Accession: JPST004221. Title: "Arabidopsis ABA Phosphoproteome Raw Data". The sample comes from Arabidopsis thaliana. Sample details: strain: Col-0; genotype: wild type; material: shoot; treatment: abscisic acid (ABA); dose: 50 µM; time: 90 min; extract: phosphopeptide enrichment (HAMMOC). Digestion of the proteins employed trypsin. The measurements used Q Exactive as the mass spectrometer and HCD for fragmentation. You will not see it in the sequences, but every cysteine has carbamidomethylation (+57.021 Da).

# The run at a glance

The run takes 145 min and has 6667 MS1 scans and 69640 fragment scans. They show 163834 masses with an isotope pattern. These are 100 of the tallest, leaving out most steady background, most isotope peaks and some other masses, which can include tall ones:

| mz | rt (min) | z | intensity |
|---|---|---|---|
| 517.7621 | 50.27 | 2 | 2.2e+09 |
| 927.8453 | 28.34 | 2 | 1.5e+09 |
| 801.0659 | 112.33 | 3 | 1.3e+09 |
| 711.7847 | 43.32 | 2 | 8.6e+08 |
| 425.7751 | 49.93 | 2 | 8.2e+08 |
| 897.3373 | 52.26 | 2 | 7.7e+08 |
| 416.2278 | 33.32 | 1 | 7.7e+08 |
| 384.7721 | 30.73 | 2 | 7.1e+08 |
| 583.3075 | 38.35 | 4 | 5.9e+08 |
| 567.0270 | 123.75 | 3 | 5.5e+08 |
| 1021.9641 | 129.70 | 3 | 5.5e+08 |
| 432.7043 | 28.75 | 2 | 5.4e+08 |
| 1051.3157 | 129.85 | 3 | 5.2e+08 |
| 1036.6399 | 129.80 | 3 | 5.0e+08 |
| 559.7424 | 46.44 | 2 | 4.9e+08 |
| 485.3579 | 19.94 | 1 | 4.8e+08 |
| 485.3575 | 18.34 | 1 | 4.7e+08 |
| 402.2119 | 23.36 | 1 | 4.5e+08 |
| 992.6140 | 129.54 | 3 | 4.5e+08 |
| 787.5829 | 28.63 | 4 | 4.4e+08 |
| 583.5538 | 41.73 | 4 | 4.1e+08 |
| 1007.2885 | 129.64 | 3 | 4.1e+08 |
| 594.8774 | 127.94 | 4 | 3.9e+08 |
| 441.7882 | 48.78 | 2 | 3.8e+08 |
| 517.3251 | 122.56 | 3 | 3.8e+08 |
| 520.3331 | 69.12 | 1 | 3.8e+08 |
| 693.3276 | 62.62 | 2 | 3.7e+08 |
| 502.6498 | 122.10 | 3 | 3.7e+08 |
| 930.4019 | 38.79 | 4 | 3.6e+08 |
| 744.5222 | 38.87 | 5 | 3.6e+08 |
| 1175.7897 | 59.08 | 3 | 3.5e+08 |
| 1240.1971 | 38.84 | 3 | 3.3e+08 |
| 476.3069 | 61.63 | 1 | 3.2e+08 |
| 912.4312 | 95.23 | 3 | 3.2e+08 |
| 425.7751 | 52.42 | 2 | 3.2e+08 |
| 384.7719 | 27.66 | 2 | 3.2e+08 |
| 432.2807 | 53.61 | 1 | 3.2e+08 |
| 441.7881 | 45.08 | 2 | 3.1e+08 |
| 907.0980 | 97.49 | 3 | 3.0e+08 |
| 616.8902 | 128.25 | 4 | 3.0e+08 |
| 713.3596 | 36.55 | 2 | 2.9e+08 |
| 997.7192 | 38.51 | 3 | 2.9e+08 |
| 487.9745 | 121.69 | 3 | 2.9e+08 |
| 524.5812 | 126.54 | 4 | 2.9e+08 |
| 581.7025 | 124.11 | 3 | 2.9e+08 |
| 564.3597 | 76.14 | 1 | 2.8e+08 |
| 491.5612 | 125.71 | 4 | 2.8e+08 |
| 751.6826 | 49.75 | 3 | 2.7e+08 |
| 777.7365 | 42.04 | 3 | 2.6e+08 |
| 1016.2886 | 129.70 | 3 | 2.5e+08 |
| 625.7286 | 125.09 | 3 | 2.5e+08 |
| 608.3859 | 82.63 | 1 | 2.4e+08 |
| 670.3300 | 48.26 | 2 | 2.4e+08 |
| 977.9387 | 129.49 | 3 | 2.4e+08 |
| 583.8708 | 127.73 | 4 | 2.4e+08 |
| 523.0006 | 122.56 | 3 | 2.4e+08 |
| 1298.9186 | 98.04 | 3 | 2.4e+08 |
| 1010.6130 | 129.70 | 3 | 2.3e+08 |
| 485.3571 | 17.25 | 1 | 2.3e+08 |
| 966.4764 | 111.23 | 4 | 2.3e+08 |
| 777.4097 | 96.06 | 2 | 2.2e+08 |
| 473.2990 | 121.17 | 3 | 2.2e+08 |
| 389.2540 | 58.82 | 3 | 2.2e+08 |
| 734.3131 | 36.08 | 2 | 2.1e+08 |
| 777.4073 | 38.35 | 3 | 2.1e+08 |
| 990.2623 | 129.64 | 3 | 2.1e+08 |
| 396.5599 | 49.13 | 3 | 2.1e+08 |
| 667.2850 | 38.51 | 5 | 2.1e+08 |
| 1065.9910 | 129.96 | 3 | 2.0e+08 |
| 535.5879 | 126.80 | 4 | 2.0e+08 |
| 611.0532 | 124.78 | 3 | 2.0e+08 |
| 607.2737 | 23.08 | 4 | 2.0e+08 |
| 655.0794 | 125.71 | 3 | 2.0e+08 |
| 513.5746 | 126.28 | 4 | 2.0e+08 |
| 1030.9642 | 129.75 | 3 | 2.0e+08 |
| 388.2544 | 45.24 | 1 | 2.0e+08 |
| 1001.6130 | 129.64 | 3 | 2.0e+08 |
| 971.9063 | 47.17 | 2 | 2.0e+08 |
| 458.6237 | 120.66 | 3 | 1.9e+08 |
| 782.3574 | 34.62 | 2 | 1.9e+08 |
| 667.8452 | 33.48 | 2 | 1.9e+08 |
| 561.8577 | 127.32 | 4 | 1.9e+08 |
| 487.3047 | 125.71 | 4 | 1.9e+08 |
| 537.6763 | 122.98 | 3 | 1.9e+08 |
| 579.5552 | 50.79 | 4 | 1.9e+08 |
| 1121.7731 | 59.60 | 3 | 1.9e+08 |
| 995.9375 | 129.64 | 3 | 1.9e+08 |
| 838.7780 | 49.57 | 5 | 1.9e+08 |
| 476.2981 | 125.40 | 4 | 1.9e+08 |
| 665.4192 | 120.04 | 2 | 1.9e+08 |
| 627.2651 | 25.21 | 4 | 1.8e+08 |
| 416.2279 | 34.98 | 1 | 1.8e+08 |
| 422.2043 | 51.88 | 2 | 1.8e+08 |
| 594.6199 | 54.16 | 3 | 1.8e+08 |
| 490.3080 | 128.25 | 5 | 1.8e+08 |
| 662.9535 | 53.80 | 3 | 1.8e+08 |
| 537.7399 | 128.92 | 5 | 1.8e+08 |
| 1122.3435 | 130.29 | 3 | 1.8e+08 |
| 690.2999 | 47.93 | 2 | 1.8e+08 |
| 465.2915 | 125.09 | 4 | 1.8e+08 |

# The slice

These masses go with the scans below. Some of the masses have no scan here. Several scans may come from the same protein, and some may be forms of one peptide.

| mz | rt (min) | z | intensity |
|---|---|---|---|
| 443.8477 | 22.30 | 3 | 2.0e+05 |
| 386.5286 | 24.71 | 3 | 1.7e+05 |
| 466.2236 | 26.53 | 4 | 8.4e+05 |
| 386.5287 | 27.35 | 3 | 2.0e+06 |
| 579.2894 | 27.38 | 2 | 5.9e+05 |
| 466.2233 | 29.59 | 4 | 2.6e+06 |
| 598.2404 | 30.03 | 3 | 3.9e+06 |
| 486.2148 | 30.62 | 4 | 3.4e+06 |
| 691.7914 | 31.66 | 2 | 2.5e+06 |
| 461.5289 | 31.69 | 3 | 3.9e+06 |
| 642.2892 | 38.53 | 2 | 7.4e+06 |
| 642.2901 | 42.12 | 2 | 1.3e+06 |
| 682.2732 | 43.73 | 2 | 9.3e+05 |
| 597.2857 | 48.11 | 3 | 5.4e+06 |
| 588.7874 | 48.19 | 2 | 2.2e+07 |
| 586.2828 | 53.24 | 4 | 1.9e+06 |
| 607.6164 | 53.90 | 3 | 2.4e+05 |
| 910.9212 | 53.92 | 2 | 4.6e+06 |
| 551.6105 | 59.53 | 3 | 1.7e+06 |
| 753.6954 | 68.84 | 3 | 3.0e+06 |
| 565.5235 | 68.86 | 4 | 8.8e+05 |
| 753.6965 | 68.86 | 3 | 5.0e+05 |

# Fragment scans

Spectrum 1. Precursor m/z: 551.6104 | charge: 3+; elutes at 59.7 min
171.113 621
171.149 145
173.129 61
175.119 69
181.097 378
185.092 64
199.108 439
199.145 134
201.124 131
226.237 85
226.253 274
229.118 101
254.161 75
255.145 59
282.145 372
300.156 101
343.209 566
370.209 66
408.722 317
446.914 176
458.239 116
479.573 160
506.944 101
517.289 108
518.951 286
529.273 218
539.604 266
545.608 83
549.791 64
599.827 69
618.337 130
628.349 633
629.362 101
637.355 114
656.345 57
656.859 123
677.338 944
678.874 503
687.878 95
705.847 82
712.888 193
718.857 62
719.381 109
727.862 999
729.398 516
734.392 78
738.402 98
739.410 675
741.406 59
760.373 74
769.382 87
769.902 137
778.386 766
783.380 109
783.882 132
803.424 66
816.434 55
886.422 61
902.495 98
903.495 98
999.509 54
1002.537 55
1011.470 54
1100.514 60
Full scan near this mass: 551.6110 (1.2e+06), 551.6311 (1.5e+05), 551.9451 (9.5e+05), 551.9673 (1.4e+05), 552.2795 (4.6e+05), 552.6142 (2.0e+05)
Peptide: PTTPRPPS(+79.97)PLADAPR
Confidence in the match: high
Also possible: -
Source protein: Protein IQ-DOMAIN 14 (IQD14, Q8LPG9)
Fragment ions: 171.11 a2 | 175.12 y1 | 181.10 b2-H2O | 199.11 b2 | 254.16 y2-H2O | 255.15 y2-NH3 | 282.15 b3-H2O | 300.16 b3 | 343.21 y3 | 370.21 y7++ | 408.72 b8-H3PO4++ | 458.24 y4 | 518.95 precursor-H3PO4+++ | 529.27 y5 | 545.61 precursor-H2O+++ | 628.35 y12-H3PO4++ | 677.34 y12++ | 678.87 y13-H3PO4++ | 718.86 y13-H2O++ | 727.86 y13++ | 729.40 b7-H2O | 739.41 y7 | 769.38 y14-H2O++ | 778.39 y14++ | 816.43 b8-H3PO4 | 1002.54 y10-H3PO4 | 1011.47 b9 | 1100.51 y10

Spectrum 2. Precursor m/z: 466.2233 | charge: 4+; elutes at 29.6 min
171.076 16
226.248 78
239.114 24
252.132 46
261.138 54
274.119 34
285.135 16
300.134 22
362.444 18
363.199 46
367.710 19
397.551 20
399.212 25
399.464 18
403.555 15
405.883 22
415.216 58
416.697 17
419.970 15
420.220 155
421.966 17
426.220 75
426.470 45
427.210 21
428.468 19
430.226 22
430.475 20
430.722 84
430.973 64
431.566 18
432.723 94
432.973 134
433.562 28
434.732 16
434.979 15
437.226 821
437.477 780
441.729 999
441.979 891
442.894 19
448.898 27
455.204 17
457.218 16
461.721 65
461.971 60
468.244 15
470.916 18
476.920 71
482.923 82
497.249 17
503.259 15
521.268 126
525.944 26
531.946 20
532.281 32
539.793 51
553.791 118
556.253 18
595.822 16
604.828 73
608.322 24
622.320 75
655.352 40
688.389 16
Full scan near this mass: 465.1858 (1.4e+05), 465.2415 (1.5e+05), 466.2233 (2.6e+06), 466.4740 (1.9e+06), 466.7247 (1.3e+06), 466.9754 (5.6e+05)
Peptide: S(+79.97)TFHTPSRPIHTGTSR
Confidence in the match: low
Also possible: ST(+79.97)FHTPSRPIHTGTSR (very low)
These differ only in where the modification sits.
Source protein: Protein IQ-DOMAIN 14 (IQD14, Q8LPG9)
Fragment ions under the best match: 171.08 b2-H3PO4 | 252.13 y5-H2O++ | 261.14 y5++ | 362.44 y13++++ | 363.20 y3 | 399.21 y14++++ | 399.46 y14++++ isotope | 403.56 y11+++ | 420.22 y4 | 426.22 y8-NH3++ | 434.73 y8++ | 441.73 precursor-H3PO4++++ | 441.98 precursor-H3PO4++++ isotope | 455.20 b4-H3PO4 | 461.72 precursor-H2O++++ | 461.97 precursor-NH3++++ | 482.92 y13+++ | 497.25 b9-H3PO4++ | 503.26 y5-H2O | 521.27 y5 | 531.95 y14+++ | 532.28 y14+++ isotope | 553.79 b10-H3PO4++ | 556.25 b5-H3PO4 | 595.82 y11-H2O++ | 604.83 y11++ | 622.32 b11-H3PO4++ | 655.35 y12++ | 688.39 int PSRPIH

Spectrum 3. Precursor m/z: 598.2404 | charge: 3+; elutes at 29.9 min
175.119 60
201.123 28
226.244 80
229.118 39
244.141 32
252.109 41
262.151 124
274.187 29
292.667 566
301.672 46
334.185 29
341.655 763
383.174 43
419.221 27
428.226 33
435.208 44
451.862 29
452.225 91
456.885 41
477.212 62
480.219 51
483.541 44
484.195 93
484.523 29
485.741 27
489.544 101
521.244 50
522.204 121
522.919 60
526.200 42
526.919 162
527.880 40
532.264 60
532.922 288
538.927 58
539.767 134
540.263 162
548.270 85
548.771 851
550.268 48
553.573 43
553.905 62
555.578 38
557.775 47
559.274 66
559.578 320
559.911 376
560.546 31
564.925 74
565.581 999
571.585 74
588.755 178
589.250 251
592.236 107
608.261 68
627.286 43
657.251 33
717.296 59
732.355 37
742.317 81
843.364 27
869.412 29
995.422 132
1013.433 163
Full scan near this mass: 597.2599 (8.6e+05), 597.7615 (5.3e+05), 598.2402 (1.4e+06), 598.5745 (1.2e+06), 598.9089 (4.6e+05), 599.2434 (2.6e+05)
Peptide: LDNHFDTST(+79.97)PRS(+79.97)SR
Confidence in the match: medium
Also possible: LDNHFDTST(+79.97)PRSS(+79.97)R (very low)
These differ only in where the modification sits.
Source protein: Protein IQ-DOMAIN 14 (IQD14, Q8LPG9)
Fragment ions under the best match: 175.12 y1 | 201.12 a2 | 229.12 b2 | 244.14 y2-H2O | 252.11 int NH | 262.15 y2 | 292.67 y5-H3PO4++ | 341.66 y5++ | 383.17 y6-H3PO4++ | 452.23 a4 | 477.21 y8-H3PO4++ | 480.22 b4 | 522.20 y12+++ | 526.20 y8++ | 560.55 y13+++ | 565.58 precursor-H3PO4+++ | 592.24 precursor-H2O+++ | 608.26 y10-H3PO4++ | 627.29 b5 | 657.25 y10++ | 717.30 b12-H3PO4++ | 742.32 b6 | 843.36 b7 | 1013.43 b9-H3PO4

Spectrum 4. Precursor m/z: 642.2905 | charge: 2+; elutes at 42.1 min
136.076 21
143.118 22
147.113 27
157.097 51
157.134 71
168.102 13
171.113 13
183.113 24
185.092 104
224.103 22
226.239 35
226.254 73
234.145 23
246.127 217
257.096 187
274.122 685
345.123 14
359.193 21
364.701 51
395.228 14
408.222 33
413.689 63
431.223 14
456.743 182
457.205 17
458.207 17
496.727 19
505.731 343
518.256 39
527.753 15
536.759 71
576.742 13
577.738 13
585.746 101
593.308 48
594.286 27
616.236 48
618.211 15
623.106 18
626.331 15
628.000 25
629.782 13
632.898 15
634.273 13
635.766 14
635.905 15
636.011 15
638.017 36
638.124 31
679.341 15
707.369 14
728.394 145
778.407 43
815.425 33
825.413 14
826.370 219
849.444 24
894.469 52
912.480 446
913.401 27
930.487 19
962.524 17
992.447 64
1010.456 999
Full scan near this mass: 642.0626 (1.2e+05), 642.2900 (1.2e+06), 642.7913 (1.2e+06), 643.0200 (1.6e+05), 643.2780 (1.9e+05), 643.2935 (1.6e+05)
Peptide: LCPSPLSQS(+79.97)SK
Confidence in the match: medium
Also possible: LCPSPLS(+79.97)QSSK (very low); LCPSPLSQSS(+79.97)K (very low)
These differ only in where the modification sits.
Source protein: Protein IQ-DOMAIN 14 (IQD14, Q8LPG9)
Fragment ions under the best match: 147.11 y1 | 157.10 int PS-CO | 185.09 int PS | 234.15 y2 | 246.13 a2 | 274.12 b2 | 345.12 int CPS | 364.70 y7-H3PO4++ | 395.23 int PSPL | 413.69 y7++ | 431.22 y4-H3PO4 | 456.74 y9-H3PO4++ | 457.21 y8++ | 458.21 b4 | 496.73 y9-H2O++ | 505.73 y9++ | 518.26 y5-H3PO4 | 536.76 y10-H3PO4++ | 576.74 y10-H2O++ | 585.75 y10++ | 616.24 y5 | 728.39 y7-H3PO4 | 815.43 y8-H3PO4 | 826.37 y7 | 912.48 y9-H3PO4 | 913.40 y8 | 992.45 y9-H2O | 1010.46 y9

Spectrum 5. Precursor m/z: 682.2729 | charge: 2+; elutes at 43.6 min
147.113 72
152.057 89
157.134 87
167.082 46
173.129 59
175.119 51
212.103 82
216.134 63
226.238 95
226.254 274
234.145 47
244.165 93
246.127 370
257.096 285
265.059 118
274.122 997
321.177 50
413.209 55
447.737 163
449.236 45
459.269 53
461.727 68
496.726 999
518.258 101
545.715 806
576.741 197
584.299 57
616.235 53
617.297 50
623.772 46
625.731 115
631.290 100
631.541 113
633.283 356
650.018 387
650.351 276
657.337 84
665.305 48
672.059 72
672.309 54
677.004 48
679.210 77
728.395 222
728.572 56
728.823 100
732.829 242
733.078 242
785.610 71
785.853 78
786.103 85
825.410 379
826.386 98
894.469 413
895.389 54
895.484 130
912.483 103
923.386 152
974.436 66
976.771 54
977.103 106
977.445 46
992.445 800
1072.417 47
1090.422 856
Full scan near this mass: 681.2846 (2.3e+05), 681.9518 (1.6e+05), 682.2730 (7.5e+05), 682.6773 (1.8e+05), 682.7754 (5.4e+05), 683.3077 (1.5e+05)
Peptide: LCPS(+79.97)PLS(+79.97)QSSK
Confidence in the match: fairly high
Also possible: -
Source protein: Protein IQ-DOMAIN 14 (IQD14, Q8LPG9)
Fragment ions: 147.11 y1 | 216.13 y2-H2O | 234.15 y2 | 246.13 a2 | 265.06 int PS(+79.97) | 274.12 b2 | 321.18 y3 | 449.24 y4 | 496.73 y9-H3PO4++ | 518.26 y5-H3PO4 | 545.72 y9++ | 576.74 y10-H3PO4++ | 616.24 y5 | 625.73 y10++ | 633.28 precursor-H3PO4++ | 728.40 y7-H3PO4 | 895.39 y8-H3PO4 | 992.45 y9-H3PO4 | 1072.42 y9-H2O | 1090.42 y9

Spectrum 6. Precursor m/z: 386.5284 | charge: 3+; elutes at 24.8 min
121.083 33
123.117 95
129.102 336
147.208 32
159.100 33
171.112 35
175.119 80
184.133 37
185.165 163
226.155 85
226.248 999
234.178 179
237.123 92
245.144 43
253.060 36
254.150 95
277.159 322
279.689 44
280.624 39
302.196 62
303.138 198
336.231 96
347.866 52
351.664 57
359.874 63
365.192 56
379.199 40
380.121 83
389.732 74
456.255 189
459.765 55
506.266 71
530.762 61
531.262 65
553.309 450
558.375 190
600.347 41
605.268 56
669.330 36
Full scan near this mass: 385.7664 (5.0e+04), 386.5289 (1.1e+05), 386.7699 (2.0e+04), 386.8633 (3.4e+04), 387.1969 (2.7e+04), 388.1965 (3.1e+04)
Peptide: PTT(+79.97)PKPPSPR
Confidence in the match: low
Also possible: PT(+79.97)TPKPPSPR (low)
These differ only in where the modification sits.
Source protein: Protein IQ-DOMAIN 14 (IQD14, Q8LPG9)
Fragment ions under the best match: 171.11 a2 | 175.12 y1 | 254.15 b5-H3PO4++ | 277.16 y5++ | 303.14 b5++ | 351.66 b6++ | 379.20 b4-H3PO4 | 380.12 b3 | 389.73 y7++ | 456.26 y4 | 530.76 y9++ | 531.26 y9++ isotope | 553.31 y5 | 605.27 b5

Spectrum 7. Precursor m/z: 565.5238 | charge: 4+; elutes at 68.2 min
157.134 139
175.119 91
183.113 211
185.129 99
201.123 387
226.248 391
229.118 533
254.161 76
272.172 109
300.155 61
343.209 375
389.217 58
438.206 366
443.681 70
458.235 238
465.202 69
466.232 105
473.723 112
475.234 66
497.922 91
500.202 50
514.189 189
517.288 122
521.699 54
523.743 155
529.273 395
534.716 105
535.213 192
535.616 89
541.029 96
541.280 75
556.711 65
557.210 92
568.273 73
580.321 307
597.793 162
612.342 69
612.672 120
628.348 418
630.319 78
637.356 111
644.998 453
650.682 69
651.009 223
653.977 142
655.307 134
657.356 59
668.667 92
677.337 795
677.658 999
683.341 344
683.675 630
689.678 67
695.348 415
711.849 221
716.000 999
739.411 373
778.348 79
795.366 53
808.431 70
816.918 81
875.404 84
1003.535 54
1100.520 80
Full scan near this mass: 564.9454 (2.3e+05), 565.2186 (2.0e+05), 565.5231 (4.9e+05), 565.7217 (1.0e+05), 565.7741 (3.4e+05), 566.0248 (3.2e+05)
Against scan 1, this peptide measures about 606.26 Da heavier. Shared peaks include that scan's y1, y3, y4, y5, y7 and y10.
Peptide: LDAARPTT(+79.97)PRPPS(+79.97)PLADAPR
Confidence in the match: fairly high
Also possible: LDAARPT(+79.97)TPRPPS(+79.97)PLADAPR (very low)
These differ only in where the modification sits.
Source protein: Protein IQ-DOMAIN 14 (IQD14, Q8LPG9)
Fragment ions under the best match: 157.13 int LA-CO | 175.12 y1 | 185.13 int LA | 201.12 a2 | 229.12 b2 | 254.16 y2-H2O | 272.17 y2 | 300.16 b3 | 343.21 y3 | 458.24 y4 | 529.27 y5 | 541.03 precursor-H3PO4++++ | 541.28 precursor-H3PO4++++ isotope | 628.35 b12-H3PO4++ | 653.98 y17+++ | 677.34 b12++ | 677.66 y18+++ | 711.85 b13-H3PO4++ | 716.00 y19+++ | 739.41 y7 | 808.43 b8-H3PO4 | 816.92 b15-H3PO4++ | 1100.52 y10

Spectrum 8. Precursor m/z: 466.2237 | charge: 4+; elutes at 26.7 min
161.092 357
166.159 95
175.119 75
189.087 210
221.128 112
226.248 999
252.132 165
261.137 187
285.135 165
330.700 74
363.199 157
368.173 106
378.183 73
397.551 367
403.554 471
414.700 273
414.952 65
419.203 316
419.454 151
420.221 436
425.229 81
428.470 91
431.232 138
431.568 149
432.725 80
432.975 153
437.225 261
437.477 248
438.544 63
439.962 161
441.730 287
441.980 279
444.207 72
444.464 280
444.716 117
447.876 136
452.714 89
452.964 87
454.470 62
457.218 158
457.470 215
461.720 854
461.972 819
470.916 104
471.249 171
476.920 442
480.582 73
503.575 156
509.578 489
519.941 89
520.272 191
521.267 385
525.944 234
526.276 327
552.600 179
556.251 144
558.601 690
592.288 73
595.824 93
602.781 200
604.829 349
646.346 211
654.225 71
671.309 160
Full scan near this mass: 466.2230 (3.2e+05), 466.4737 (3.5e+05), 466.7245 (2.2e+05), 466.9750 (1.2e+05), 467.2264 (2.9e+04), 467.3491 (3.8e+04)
Peptide: STFHT(+79.97)PSRPIHTGTSR
Confidence in the match: fairly high
Also possible: S(+79.97)TFHTPSRPIHTGTSR (very low)
These differ only in where the modification sits.
Source protein: Protein IQ-DOMAIN 14 (IQD14, Q8LPG9)
Fragment ions under the best match: 161.09 a2 | 175.12 y1 | 189.09 b2 | 252.13 y5-H2O++ | 261.14 y5++ | 285.14 int FH | 363.20 y3 | 403.55 y11+++ | 419.20 y14++++ | 419.45 y14++++ isotope | 420.22 y4 | 441.73 precursor-H3PO4++++ | 441.98 precursor-H3PO4++++ isotope | 444.46 y15++++ | 444.72 y15++++ isotope | 447.88 b11+++ | 461.72 precursor-H2O++++ | 461.97 precursor-H2O++++ isotope | 509.58 y13+++ | 521.27 y5 | 556.25 b5-H3PO4 | 558.60 y14+++ | 592.29 y15+++ | 595.82 y11-H2O++ | 602.78 b10++ | 604.83 y11++ | 646.35 y12-H3PO4++ | 654.23 b5 | 671.31 b11++

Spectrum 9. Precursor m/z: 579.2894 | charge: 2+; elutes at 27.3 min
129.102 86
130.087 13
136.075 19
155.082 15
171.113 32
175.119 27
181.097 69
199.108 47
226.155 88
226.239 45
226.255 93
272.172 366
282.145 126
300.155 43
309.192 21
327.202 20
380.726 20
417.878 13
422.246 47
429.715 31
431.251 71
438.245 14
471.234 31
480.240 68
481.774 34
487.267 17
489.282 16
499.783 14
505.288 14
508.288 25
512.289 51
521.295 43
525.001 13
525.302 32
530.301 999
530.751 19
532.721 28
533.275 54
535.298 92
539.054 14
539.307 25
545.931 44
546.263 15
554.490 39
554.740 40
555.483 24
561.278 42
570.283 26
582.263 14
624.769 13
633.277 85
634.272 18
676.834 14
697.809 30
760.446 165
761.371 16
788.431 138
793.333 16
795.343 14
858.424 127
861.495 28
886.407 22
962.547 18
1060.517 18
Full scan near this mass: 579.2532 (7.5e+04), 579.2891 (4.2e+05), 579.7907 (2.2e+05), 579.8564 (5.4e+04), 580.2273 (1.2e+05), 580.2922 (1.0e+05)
Peptide: PTTPKPPS(+79.97)PR
Confidence in the match: high
Also possible: -
Source protein: Protein IQ-DOMAIN 14 (IQD14, Q8LPG9)
Fragment ions: 171.11 a2 | 175.12 y1 | 181.10 b2-H2O | 199.11 b2 | 226.16 int PK | 272.17 y2 | 282.15 b3-H2O | 300.16 b3 | 309.19 int TPK-H2O | 327.20 int TPK | 380.73 y7-H3PO4++ | 429.72 y7++ | 431.25 y8-H3PO4++ | 438.25 y4-H3PO4 | 471.23 y8-H2O++ | 480.24 y8++ | 481.77 y9-H3PO4++ | 525.30 b5 | 530.30 precursor-H3PO4++ | 535.30 y5-H3PO4 | 570.28 precursor-H2O++ | 633.28 y5 | 760.45 y7-H3PO4 | 761.37 y6 | 788.43 b8-H3PO4 | 858.42 y7 | 861.50 y8-H3PO4 | 886.41 b8 | 962.55 y9-H3PO4 | 1060.52 y9

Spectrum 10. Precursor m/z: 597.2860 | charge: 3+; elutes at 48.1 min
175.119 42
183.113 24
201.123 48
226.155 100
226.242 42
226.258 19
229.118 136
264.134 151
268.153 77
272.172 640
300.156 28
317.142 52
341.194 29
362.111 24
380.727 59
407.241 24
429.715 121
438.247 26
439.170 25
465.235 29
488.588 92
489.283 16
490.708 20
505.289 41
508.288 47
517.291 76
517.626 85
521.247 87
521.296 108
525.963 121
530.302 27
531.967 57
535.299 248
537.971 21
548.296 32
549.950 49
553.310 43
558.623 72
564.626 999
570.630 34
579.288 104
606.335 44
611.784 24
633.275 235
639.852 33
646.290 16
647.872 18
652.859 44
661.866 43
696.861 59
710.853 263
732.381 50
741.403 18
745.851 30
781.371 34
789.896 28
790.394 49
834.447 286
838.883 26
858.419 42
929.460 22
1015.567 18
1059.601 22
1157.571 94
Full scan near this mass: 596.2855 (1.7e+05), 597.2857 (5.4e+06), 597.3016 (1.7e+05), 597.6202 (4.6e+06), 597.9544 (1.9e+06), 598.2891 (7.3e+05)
Against scan 9, this peptide measures about 632.27 Da heavier. The peaks in common include scan 9's y1, y2, y5, y7 and y7++. Moved by the same mass: scan 9's b5 to 1157.57 (b10 here).
Peptide: LDAPRPTT(+79.97)PKPPS(+79.97)PR
Confidence in the match: medium
Also possible: LDAPRPT(+79.97)TPKPPS(+79.97)PR (very low)
These differ only in where the modification sits.
Source protein: Protein IQ-DOMAIN 14 (IQD14, Q8LPG9)
Fragment ions under the best match: 175.12 y1 | 201.12 a2 | 226.16 int PK | 229.12 b2 | 268.15 b5-H2O++ | 272.17 y2 | 300.16 b3 | 317.14 y5++ | 341.19 y3-H3PO4 | 362.11 int PPS(+79.97) | 380.73 y7-H3PO4++ | 429.72 y7++ | 438.25 y4-H3PO4 | 439.17 y3 | 521.25 y13+++ | 530.30 b10-H3PO4++ | 535.30 b5-H2O | 553.31 b5 | 564.63 precursor-H3PO4+++ | 579.29 b10++ | 633.28 y5 | 696.86 y12-H3PO4++ | 710.85 b13-H3PO4++ | 732.38 y13-H3PO4++ | 745.85 y12++ | 781.37 y13++ | 789.90 y14-H3PO4++ | 790.39 y14-H3PO4++ isotope | 834.45 b8-H3PO4 | 838.88 y14++ | 858.42 y7 | 1059.60 b10-H3PO4 | 1157.57 b10

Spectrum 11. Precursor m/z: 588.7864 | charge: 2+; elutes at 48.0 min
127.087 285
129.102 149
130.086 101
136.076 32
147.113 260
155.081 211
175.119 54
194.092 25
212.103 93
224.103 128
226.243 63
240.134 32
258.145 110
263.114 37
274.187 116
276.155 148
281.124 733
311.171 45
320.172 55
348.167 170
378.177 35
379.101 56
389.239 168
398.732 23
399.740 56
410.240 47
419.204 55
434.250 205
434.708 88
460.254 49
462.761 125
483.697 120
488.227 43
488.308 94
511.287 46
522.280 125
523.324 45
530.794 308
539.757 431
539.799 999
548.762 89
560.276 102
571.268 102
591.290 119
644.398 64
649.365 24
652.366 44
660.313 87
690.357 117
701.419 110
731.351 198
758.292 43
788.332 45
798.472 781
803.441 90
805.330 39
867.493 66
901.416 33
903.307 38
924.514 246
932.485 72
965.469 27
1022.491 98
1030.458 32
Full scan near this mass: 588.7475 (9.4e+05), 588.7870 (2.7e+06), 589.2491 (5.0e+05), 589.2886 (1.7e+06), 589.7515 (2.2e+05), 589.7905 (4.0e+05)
Peptide: GPGS(+79.97)PGGVVLEK
Confidence in the match: high
Also possible: -
Source protein: Protein IQ-DOMAIN 14 (IQD14, Q8LPG9)
Fragment ions: 127.09 a2 | 129.10 y1-H2O | 130.09 y1-NH3 | 147.11 y1 | 155.08 b2 | 194.09 b3-H2O | 212.10 b3 | 258.15 y2-H2O | 276.16 y2 | 281.12 b4-H3PO4 | 311.17 int PGGV | 378.18 b5-H3PO4 | 379.10 b4 | 389.24 y3 | 399.74 y8++ | 410.24 int PGGVV | 434.25 y9-H3PO4++ | 462.76 y10-H3PO4++ | 488.31 y4 | 511.29 y11-H3PO4++ | 523.32 int PGGVVL | 539.80 precursor-H3PO4++ | 560.28 y11++ | 591.29 b8-H3PO4 | 644.40 y6 | 690.36 b9-H3PO4 | 701.42 y7 | 788.33 b9 | 798.47 y8 | 803.44 b10-H3PO4 | 867.49 y9-H3PO4 | 901.42 b10 | 924.51 y10-H3PO4 | 932.49 b11-H3PO4 | 965.47 y9 | 1022.49 y10 | 1030.46 b11

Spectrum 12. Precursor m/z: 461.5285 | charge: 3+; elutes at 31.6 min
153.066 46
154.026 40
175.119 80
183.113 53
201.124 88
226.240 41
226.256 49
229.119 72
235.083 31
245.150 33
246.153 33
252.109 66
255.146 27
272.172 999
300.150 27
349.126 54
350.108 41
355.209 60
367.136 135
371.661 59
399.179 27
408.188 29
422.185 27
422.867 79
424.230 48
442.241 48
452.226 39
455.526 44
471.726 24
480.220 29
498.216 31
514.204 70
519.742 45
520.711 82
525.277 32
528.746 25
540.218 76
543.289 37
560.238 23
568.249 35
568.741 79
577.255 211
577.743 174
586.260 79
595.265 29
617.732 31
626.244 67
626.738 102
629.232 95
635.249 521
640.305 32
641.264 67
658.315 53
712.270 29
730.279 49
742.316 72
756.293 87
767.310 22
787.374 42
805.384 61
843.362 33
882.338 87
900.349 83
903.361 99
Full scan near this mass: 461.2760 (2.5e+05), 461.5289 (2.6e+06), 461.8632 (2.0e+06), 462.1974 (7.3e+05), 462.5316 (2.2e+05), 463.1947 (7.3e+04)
Peptide: LDNHFDTST(+79.97)PR
Confidence in the match: fairly high
Also possible: LDNHFDTS(+79.97)TPR (very low)
These differ only in where the modification sits.
Source protein: Protein IQ-DOMAIN 14 (IQD14, Q8LPG9)
Fragment ions under the best match: 175.12 y1 | 201.12 a2 | 229.12 b2 | 252.11 int NH | 255.15 y2-NH3 | 272.17 y2 | 355.21 y3-H3PO4 | 367.14 int DNH | 371.66 b6++ | 399.18 int NHF | 422.19 b7++ | 442.24 y4-H3PO4 | 452.23 a4 | 455.53 precursor-H2O+++ | 471.73 y8-H3PO4++ | 480.22 b4 | 514.20 int DNHF | 520.71 y8++ | 528.75 y9-H3PO4++ | 540.22 y4 | 543.29 y5-H3PO4 | 586.26 y10-H3PO4++ | 626.24 y10-H2O++ | 626.74 y10-NH3++ | 635.25 y10++ | 641.26 y5 | 658.32 y6-H3PO4 | 742.32 b6 | 756.29 y6 | 805.38 y7-H3PO4 | 843.36 b7 | 903.36 y7

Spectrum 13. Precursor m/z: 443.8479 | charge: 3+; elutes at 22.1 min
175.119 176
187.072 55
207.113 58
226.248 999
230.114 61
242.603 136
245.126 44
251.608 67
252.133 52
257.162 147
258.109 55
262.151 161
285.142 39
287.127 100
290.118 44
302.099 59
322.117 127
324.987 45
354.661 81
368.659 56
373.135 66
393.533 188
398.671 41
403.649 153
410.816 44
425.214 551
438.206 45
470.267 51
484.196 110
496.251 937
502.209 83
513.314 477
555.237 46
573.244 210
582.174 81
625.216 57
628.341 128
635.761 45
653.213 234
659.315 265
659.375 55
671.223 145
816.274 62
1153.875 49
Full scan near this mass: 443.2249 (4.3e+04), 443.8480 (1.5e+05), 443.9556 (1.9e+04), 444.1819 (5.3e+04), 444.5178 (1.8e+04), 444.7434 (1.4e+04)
Peptide: ERS(+79.97)M(+15.99)AYAYSR
Confidence in the match: high
Also possible: -
Source protein: Protein IQ-DOMAIN 14 (IQD14, Q8LPG9)
Fragment ions: 175.12 y1 | 245.13 y2-NH3 | 251.61 b4-H3PO4++ | 262.15 y2 | 287.13 b5-H3PO4++ | 368.66 b6-H3PO4++ | 425.21 y3 | 496.25 y4 | 502.21 b4-H3PO4 | 573.24 b5-H3PO4 | 582.17 b4-H2O | 653.21 b5-H2O | 659.32 y5 | 671.22 b5 | 816.27 b6-H2O

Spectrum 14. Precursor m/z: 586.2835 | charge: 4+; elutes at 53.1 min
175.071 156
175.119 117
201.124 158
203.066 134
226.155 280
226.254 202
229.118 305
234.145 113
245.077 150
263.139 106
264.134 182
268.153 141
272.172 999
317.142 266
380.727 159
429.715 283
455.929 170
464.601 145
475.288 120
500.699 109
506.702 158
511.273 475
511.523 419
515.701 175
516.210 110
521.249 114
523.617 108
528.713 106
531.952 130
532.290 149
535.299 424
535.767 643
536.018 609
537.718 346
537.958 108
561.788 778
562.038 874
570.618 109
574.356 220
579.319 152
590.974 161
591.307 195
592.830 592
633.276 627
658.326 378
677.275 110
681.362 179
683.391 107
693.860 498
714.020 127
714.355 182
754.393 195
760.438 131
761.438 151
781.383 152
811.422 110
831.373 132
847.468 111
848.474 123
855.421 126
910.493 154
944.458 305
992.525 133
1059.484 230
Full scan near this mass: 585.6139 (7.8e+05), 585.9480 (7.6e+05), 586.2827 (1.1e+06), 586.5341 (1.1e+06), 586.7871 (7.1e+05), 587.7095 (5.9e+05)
Relative to scan 9, this peptide measures about 1184.54 Da heavier. The peaks in common include scan 9's y1, y2, y5 and y7++.
Peptide: SDPPRLDAPRPTT(+79.97)PKPPS(+79.97)PR
Confidence in the match: medium
Also possible: SDPPRLDAPRPT(+79.97)TPKPPS(+79.97)PR (very low)
These differ only in where the modification sits.
Source protein: Protein IQ-DOMAIN 14 (IQD14, Q8LPG9)
Fragment ions under the best match: 175.07 a2 | 175.12 y1 | 203.07 b2 | 268.15 y5-H3PO4++ | 272.17 y2 | 317.14 y5++ | 380.73 y7-H3PO4++ | 429.72 y7++ | 521.25 y13+++ | 535.30 y5-H3PO4 | 535.77 y18++++ | 536.02 y18++++ isotope | 561.79 precursor-H3PO4++++ | 562.04 precursor-H3PO4++++ isotope | 570.62 b15+++ | 633.28 y5 | 693.86 b13-H3PO4++ | 714.02 y18+++ | 714.36 y18+++ isotope | 781.38 b7 | 855.42 b15++

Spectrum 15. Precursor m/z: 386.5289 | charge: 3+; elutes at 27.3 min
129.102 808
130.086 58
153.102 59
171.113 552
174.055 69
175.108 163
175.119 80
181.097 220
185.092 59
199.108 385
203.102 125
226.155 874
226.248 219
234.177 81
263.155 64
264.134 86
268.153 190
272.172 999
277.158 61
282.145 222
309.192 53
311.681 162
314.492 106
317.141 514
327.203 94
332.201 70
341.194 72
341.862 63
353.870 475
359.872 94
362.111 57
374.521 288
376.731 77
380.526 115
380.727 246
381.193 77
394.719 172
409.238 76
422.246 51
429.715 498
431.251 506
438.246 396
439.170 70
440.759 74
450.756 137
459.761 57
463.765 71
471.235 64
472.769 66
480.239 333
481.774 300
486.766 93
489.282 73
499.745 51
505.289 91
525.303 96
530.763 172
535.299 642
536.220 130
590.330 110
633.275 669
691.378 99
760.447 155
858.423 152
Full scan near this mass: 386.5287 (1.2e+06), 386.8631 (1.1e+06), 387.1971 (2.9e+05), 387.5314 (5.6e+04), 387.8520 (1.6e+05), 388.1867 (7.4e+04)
Same neutral mass as scan 9, in a different charge state and at about the same time. Recurring here: that scan's b2, b5, y1, y2, y5, y7, y7++ and y8++.
Peptide: PTTPKPPS(+79.97)PR
Confidence in the match: high
Also possible: -
Source protein: Protein IQ-DOMAIN 14 (IQD14, Q8LPG9)
Fragment ions: 171.11 a2 | 175.11 int TT-CO | 175.12 y1 | 181.10 b2-H2O | 185.09 int TT-H2O | 199.11 b2 | 203.10 int TT | 226.16 int PK | 263.16 b5++ | 268.15 y5-H3PO4++ | 272.17 y2 | 282.15 b3-H2O | 309.19 int TPK-H2O | 311.68 b6++ | 317.14 y5++ | 327.20 int TPK | 332.20 y6-H3PO4++ | 341.19 y3-H3PO4 | 353.87 precursor-H3PO4+++ | 362.11 int PPS(+79.97) | 380.53 precursor-H2O+++ | 380.73 y7-H3PO4++ | 381.19 y6++ | 394.72 b8-H3PO4++ | 429.72 y7++ | 431.25 y8-H3PO4++ | 438.25 y4-H3PO4 | 439.17 y3 | 471.24 y8-H2O++ | 480.24 y8++ | 481.77 y9-H3PO4++ | 525.30 b5 | 530.76 y9++ | 535.30 y5-H3PO4 | 536.22 y4 | 633.28 y5 | 760.45 y7-H3PO4 | 858.42 y7

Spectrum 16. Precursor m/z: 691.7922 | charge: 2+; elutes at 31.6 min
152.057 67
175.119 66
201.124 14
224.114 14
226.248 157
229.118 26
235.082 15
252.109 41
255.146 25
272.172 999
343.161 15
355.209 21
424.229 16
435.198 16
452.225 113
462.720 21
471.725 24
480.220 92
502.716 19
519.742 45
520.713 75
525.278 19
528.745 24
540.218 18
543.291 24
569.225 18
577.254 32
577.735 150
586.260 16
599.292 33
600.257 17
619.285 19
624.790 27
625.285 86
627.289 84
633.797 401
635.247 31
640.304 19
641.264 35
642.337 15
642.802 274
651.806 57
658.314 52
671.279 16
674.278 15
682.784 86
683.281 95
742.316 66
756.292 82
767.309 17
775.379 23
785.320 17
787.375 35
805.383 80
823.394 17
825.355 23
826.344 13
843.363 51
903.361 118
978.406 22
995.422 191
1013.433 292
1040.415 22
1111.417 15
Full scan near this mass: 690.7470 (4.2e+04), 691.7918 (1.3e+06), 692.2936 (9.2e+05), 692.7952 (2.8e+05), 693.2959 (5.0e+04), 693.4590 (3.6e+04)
The same neutral mass as scan 12, in a different charge state and at about the same time. The peaks in common include scan 12's y1, y2, y4, y5, y6, y7, y8++ and y10++.
Peptide: LDNHFDTST(+79.97)PR
Confidence in the match: fairly high
Also possible: LDNHFDTS(+79.97)TPR (very low)
These differ only in where the modification sits.
Source protein: Protein IQ-DOMAIN 14 (IQD14, Q8LPG9)
Fragment ions under the best match: 175.12 y1 | 201.12 a2 | 224.11 int NH-CO | 229.12 b2 | 252.11 int NH | 255.15 y2-NH3 | 272.17 y2 | 343.16 b3 | 355.21 y3-H3PO4 | 452.23 a4 | 471.73 y8-H3PO4++ | 480.22 b4 | 520.71 y8++ | 528.75 y9-H3PO4++ | 540.22 y4 | 543.29 y5-H3PO4 | 569.23 y9-NH3++ | 577.74 y9++ | 586.26 y10-H3PO4++ | 599.29 a5 | 627.29 b5 | 635.25 y10++ | 641.26 y5 | 642.80 precursor-H3PO4++ | 658.31 y6-H3PO4 | 682.78 precursor-H2O++ | 683.28 precursor-NH3++ | 742.32 b6 | 756.29 y6 | 805.38 y7-H3PO4 | 825.36 b7-H2O | 826.34 b7-NH3 | 843.36 b7 | 903.36 y7 | 1013.43 b9-H3PO4 | 1040.42 y8 | 1111.42 b9

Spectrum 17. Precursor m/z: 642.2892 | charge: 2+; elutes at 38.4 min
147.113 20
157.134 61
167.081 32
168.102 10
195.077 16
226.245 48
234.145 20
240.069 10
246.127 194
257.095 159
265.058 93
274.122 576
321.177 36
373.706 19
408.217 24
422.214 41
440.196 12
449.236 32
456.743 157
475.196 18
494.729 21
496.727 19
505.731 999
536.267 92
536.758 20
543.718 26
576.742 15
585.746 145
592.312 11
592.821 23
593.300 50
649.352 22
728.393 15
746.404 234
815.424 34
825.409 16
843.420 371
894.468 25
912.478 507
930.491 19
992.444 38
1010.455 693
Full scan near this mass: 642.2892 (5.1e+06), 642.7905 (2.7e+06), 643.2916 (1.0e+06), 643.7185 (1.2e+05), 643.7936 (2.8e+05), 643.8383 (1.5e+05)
Relative to scan 5, the neutral mass is about 79.97 Da lighter. The peaks in common include that scan's b2, y1, y2, y3 and y4. Moved by the same mass, divided by the ion's charge: scan 5's y5 to 536.27, y9 to 1010.46, y9++ to 505.73, y10++ to 585.75.
Peptide: LCPS(+79.97)PLSQSSK
Confidence in the match: high
Also possible: -
Source protein: Protein IQ-DOMAIN 14 (IQD14, Q8LPG9)
Fragment ions: 147.11 y1 | 234.15 y2 | 246.13 a2 | 265.06 int PS(+79.97) | 274.12 b2 | 321.18 y3 | 373.71 y7++ | 408.22 y8-H3PO4++ | 440.20 b4-H3PO4 | 449.24 y4 | 456.74 y9-H3PO4++ | 475.20 int PS(+79.97)PL | 496.73 y9-H2O++ | 505.73 y9++ | 536.27 y5 | 536.76 y10-H3PO4++ | 576.74 y10-H2O++ | 585.75 y10++ | 593.30 precursor-H3PO4++ | 649.35 y6 | 728.39 y7-H2O | 746.40 y7 | 815.42 y8-H3PO4 | 912.48 y9-H3PO4 | 992.44 y9-H2O | 1010.46 y9

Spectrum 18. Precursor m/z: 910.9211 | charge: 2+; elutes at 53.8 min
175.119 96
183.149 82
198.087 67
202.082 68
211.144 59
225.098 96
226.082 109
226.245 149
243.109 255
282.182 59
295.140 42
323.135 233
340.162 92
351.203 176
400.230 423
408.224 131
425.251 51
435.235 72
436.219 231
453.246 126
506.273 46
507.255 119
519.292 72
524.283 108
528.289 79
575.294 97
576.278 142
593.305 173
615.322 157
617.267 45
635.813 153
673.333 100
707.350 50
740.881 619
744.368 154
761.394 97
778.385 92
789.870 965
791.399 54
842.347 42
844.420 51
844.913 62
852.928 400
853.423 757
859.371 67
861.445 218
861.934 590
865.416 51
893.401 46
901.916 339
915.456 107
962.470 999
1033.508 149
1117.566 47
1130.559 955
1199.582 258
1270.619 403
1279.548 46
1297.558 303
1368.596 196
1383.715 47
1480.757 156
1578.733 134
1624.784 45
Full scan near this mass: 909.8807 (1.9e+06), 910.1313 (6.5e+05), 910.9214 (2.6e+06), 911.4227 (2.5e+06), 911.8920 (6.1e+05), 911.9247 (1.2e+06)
Peptide: QNPLAS(+79.97)PAPSYSQPQR
Confidence in the match: high
Also possible: -
Source protein: Protein IQ-DOMAIN 14 (IQD14, Q8LPG9)
Fragment ions: 175.12 y1 | 183.15 int PL-CO | 211.14 int PL | 225.10 b2-H2O | 226.08 b2-NH3 | 243.11 b2 | 282.18 int PLA | 323.14 b3-NH3 | 340.16 b3 | 400.23 y3 | 425.25 a4 | 435.24 b4-H2O | 436.22 b4-NH3 | 453.25 b4 | 506.27 b5-H2O | 507.26 b5-NH3 | 524.28 b5 | 528.29 y4 | 593.31 b6-H3PO4 | 615.32 y5 | 617.27 int PLAS(+79.97)PA | 635.81 y12-H3PO4++ | 740.88 y14-H3PO4++ | 761.39 b8-H3PO4 | 778.39 y6 | 789.87 y14++ | 842.35 b8-NH3 | 859.37 b8 | 861.93 precursor-H3PO4++ | 865.42 y7 | 901.92 precursor-H2O++ | 962.47 y8 | 1033.51 y9 | 1130.56 y10 | 1199.58 y11-H3PO4 | 1270.62 y12-H3PO4 | 1279.55 y11-H2O | 1297.56 y11 | 1368.60 y12 | 1480.76 y14-H3PO4 | 1578.73 y14

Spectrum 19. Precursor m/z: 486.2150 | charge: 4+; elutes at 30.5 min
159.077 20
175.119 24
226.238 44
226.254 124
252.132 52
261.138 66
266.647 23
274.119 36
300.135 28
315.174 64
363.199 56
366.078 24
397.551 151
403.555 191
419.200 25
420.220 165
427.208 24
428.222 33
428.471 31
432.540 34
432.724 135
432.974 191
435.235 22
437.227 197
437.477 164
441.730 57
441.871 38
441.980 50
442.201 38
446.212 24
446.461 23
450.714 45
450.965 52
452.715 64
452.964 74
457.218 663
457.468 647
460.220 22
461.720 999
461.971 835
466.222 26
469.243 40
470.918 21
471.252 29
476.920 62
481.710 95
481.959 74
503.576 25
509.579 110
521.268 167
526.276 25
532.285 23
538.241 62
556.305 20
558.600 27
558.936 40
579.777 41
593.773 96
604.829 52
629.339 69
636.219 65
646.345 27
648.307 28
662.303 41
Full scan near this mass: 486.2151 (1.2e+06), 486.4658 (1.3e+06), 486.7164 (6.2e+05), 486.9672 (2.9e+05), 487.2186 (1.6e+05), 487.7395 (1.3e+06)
Relative to scan 8, the neutral mass is about 79.97 Da heavier. The peaks in common include scan 8's y4, y5, y5++, y11++, y11+++, y13+++, y14+++ and y14++++.
Peptide: S(+79.97)TFHT(+79.97)PSRPIHTGTSR
Confidence in the match: low
Also possible: ST(+79.97)FHT(+79.97)PSRPIHTGTSR (very low)
These differ only in where the modification sits.
Source protein: Protein IQ-DOMAIN 14 (IQD14, Q8LPG9)
Fragment ions under the best match: 175.12 y1 | 252.13 y5-H2O++ | 261.14 y5++ | 363.20 y3 | 403.56 y11+++ | 419.20 y14++++ | 420.22 y4 | 461.72 precursor-H3PO4++++ | 461.97 precursor-H3PO4++++ isotope | 481.71 precursor-H2O++++ | 481.96 precursor-NH3++++ | 509.58 y13+++ | 521.27 y5 | 556.31 y10++ | 558.60 y14+++ | 558.94 y14+++ isotope | 593.77 b10-H3PO4++ | 604.83 y11++ | 636.22 b5-H3PO4 | 646.35 y12-H3PO4++ | 662.30 b11-H3PO4++

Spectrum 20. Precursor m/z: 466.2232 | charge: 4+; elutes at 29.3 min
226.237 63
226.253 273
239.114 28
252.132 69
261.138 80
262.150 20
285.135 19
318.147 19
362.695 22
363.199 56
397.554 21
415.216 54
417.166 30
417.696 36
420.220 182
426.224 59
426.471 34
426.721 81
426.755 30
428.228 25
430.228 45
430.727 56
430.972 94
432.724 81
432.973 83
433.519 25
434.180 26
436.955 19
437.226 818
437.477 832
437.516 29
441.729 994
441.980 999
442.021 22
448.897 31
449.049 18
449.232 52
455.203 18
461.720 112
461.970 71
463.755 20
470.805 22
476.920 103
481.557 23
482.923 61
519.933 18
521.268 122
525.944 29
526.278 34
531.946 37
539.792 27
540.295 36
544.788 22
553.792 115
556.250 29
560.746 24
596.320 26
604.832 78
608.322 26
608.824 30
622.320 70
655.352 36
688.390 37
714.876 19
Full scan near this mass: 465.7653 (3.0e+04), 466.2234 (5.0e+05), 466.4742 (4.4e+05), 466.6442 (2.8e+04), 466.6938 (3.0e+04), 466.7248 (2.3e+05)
The same precursor as scan 8, but 3 min later. A modification may sit on another residue here, which would move the fragments between the two sites. The peaks in common include that scan's y3, y4, y5, y5++ and y11++.
Peptide: S(+79.97)TFHTPSRPIHTGTSR
Confidence in the match: low
Also possible: ST(+79.97)FHTPSRPIHTGTSR (very low); STFHT(+79.97)PSRPIHTGTSR (very low)
These differ only in where the modification sits.
Source protein: Protein IQ-DOMAIN 14 (IQD14, Q8LPG9)
Fragment ions under the best match: 252.13 y5-H2O++ | 261.14 y5++ | 262.15 y2 | 318.15 b3-H3PO4 | 363.20 y3 | 420.22 y4 | 426.22 y8-NH3++ | 441.73 precursor-H3PO4++++ | 441.98 precursor-H3PO4++++ isotope | 455.20 b4-H3PO4 | 461.72 precursor-H2O++++ | 461.97 precursor-NH3++++ | 481.56 b12+++ | 482.92 y13+++ | 521.27 y5 | 531.95 y14+++ | 553.79 b10-H3PO4++ | 556.25 b5-H3PO4 | 596.32 y11-NH3++ | 604.83 y11++ | 622.32 b11-H3PO4++ | 655.35 y12++ | 688.39 int PSRPIH | 714.88 y13-H2O++

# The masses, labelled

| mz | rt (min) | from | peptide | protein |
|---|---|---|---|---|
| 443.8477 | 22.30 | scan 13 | ERS(+79.97)M(+15.99)AYAYSR | IQD14 |
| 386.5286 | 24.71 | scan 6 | PTT(+79.97)PKPPSPR (site uncertain) | IQD14 |
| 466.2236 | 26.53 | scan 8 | STFHT(+79.97)PSRPIHTGTSR (site uncertain) | IQD14 |
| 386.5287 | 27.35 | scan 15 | PTTPKPPS(+79.97)PR | IQD14 |
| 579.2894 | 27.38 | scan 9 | PTTPKPPS(+79.97)PR | IQD14 |
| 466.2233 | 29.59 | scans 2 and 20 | S(+79.97)TFHTPSRPIHTGTSR (site uncertain) | IQD14 |
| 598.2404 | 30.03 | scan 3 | LDNHFDTST(+79.97)PRS(+79.97)SR (site uncertain) | IQD14 |
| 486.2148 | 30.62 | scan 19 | S(+79.97)TFHT(+79.97)PSRPIHTGTSR (site uncertain) | IQD14 |
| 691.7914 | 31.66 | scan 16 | LDNHFDTST(+79.97)PR (site uncertain) | IQD14 |
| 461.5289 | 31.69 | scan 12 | LDNHFDTST(+79.97)PR (site uncertain) | IQD14 |
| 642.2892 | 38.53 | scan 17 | LCPS(+79.97)PLSQSSK | IQD14 |
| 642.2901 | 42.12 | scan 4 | LCPSPLSQS(+79.97)SK (site uncertain) | IQD14 |
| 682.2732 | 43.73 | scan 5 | LCPS(+79.97)PLS(+79.97)QSSK | IQD14 |
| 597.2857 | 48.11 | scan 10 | LDAPRPTT(+79.97)PKPPS(+79.97)PR (site uncertain) | IQD14 |
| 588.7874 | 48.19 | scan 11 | GPGS(+79.97)PGGVVLEK | IQD14 |
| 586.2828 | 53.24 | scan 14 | SDPPRLDAPRPTT(+79.97)PKPPS(+79.97)PR (site uncertain) | IQD14 |
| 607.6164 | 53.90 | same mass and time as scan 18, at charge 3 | QNPLAS(+79.97)PAPSYSQPQR | IQD14 |
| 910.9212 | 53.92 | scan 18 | QNPLAS(+79.97)PAPSYSQPQR | IQD14 |
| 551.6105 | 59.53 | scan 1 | PTTPRPPS(+79.97)PLADAPR | IQD14 |
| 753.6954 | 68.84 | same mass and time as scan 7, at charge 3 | LDAARPTT(+79.97)PRPPS(+79.97)PLADAPR (site uncertain) | IQD14 |
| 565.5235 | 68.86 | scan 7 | LDAARPTT(+79.97)PRPPS(+79.97)PLADAPR (site uncertain) | IQD14 |
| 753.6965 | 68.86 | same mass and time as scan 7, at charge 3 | LDAARPTT(+79.97)PRPPS(+79.97)PLADAPR (site uncertain) | IQD14 |

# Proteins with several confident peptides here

- Scans 1, 2, 3, 4, 5, 6, 7, 8, 9, 10, 11, 12, 13, 14, 15, 16, 17, 18, 19 and 20: 12 peptides of Protein IQ-DOMAIN 14 (IQD14, Q8LPG9). These scans cover residues 244-298, 436-445, 471-486, 495-505, 511-540 and 626-637 of its 668 residues.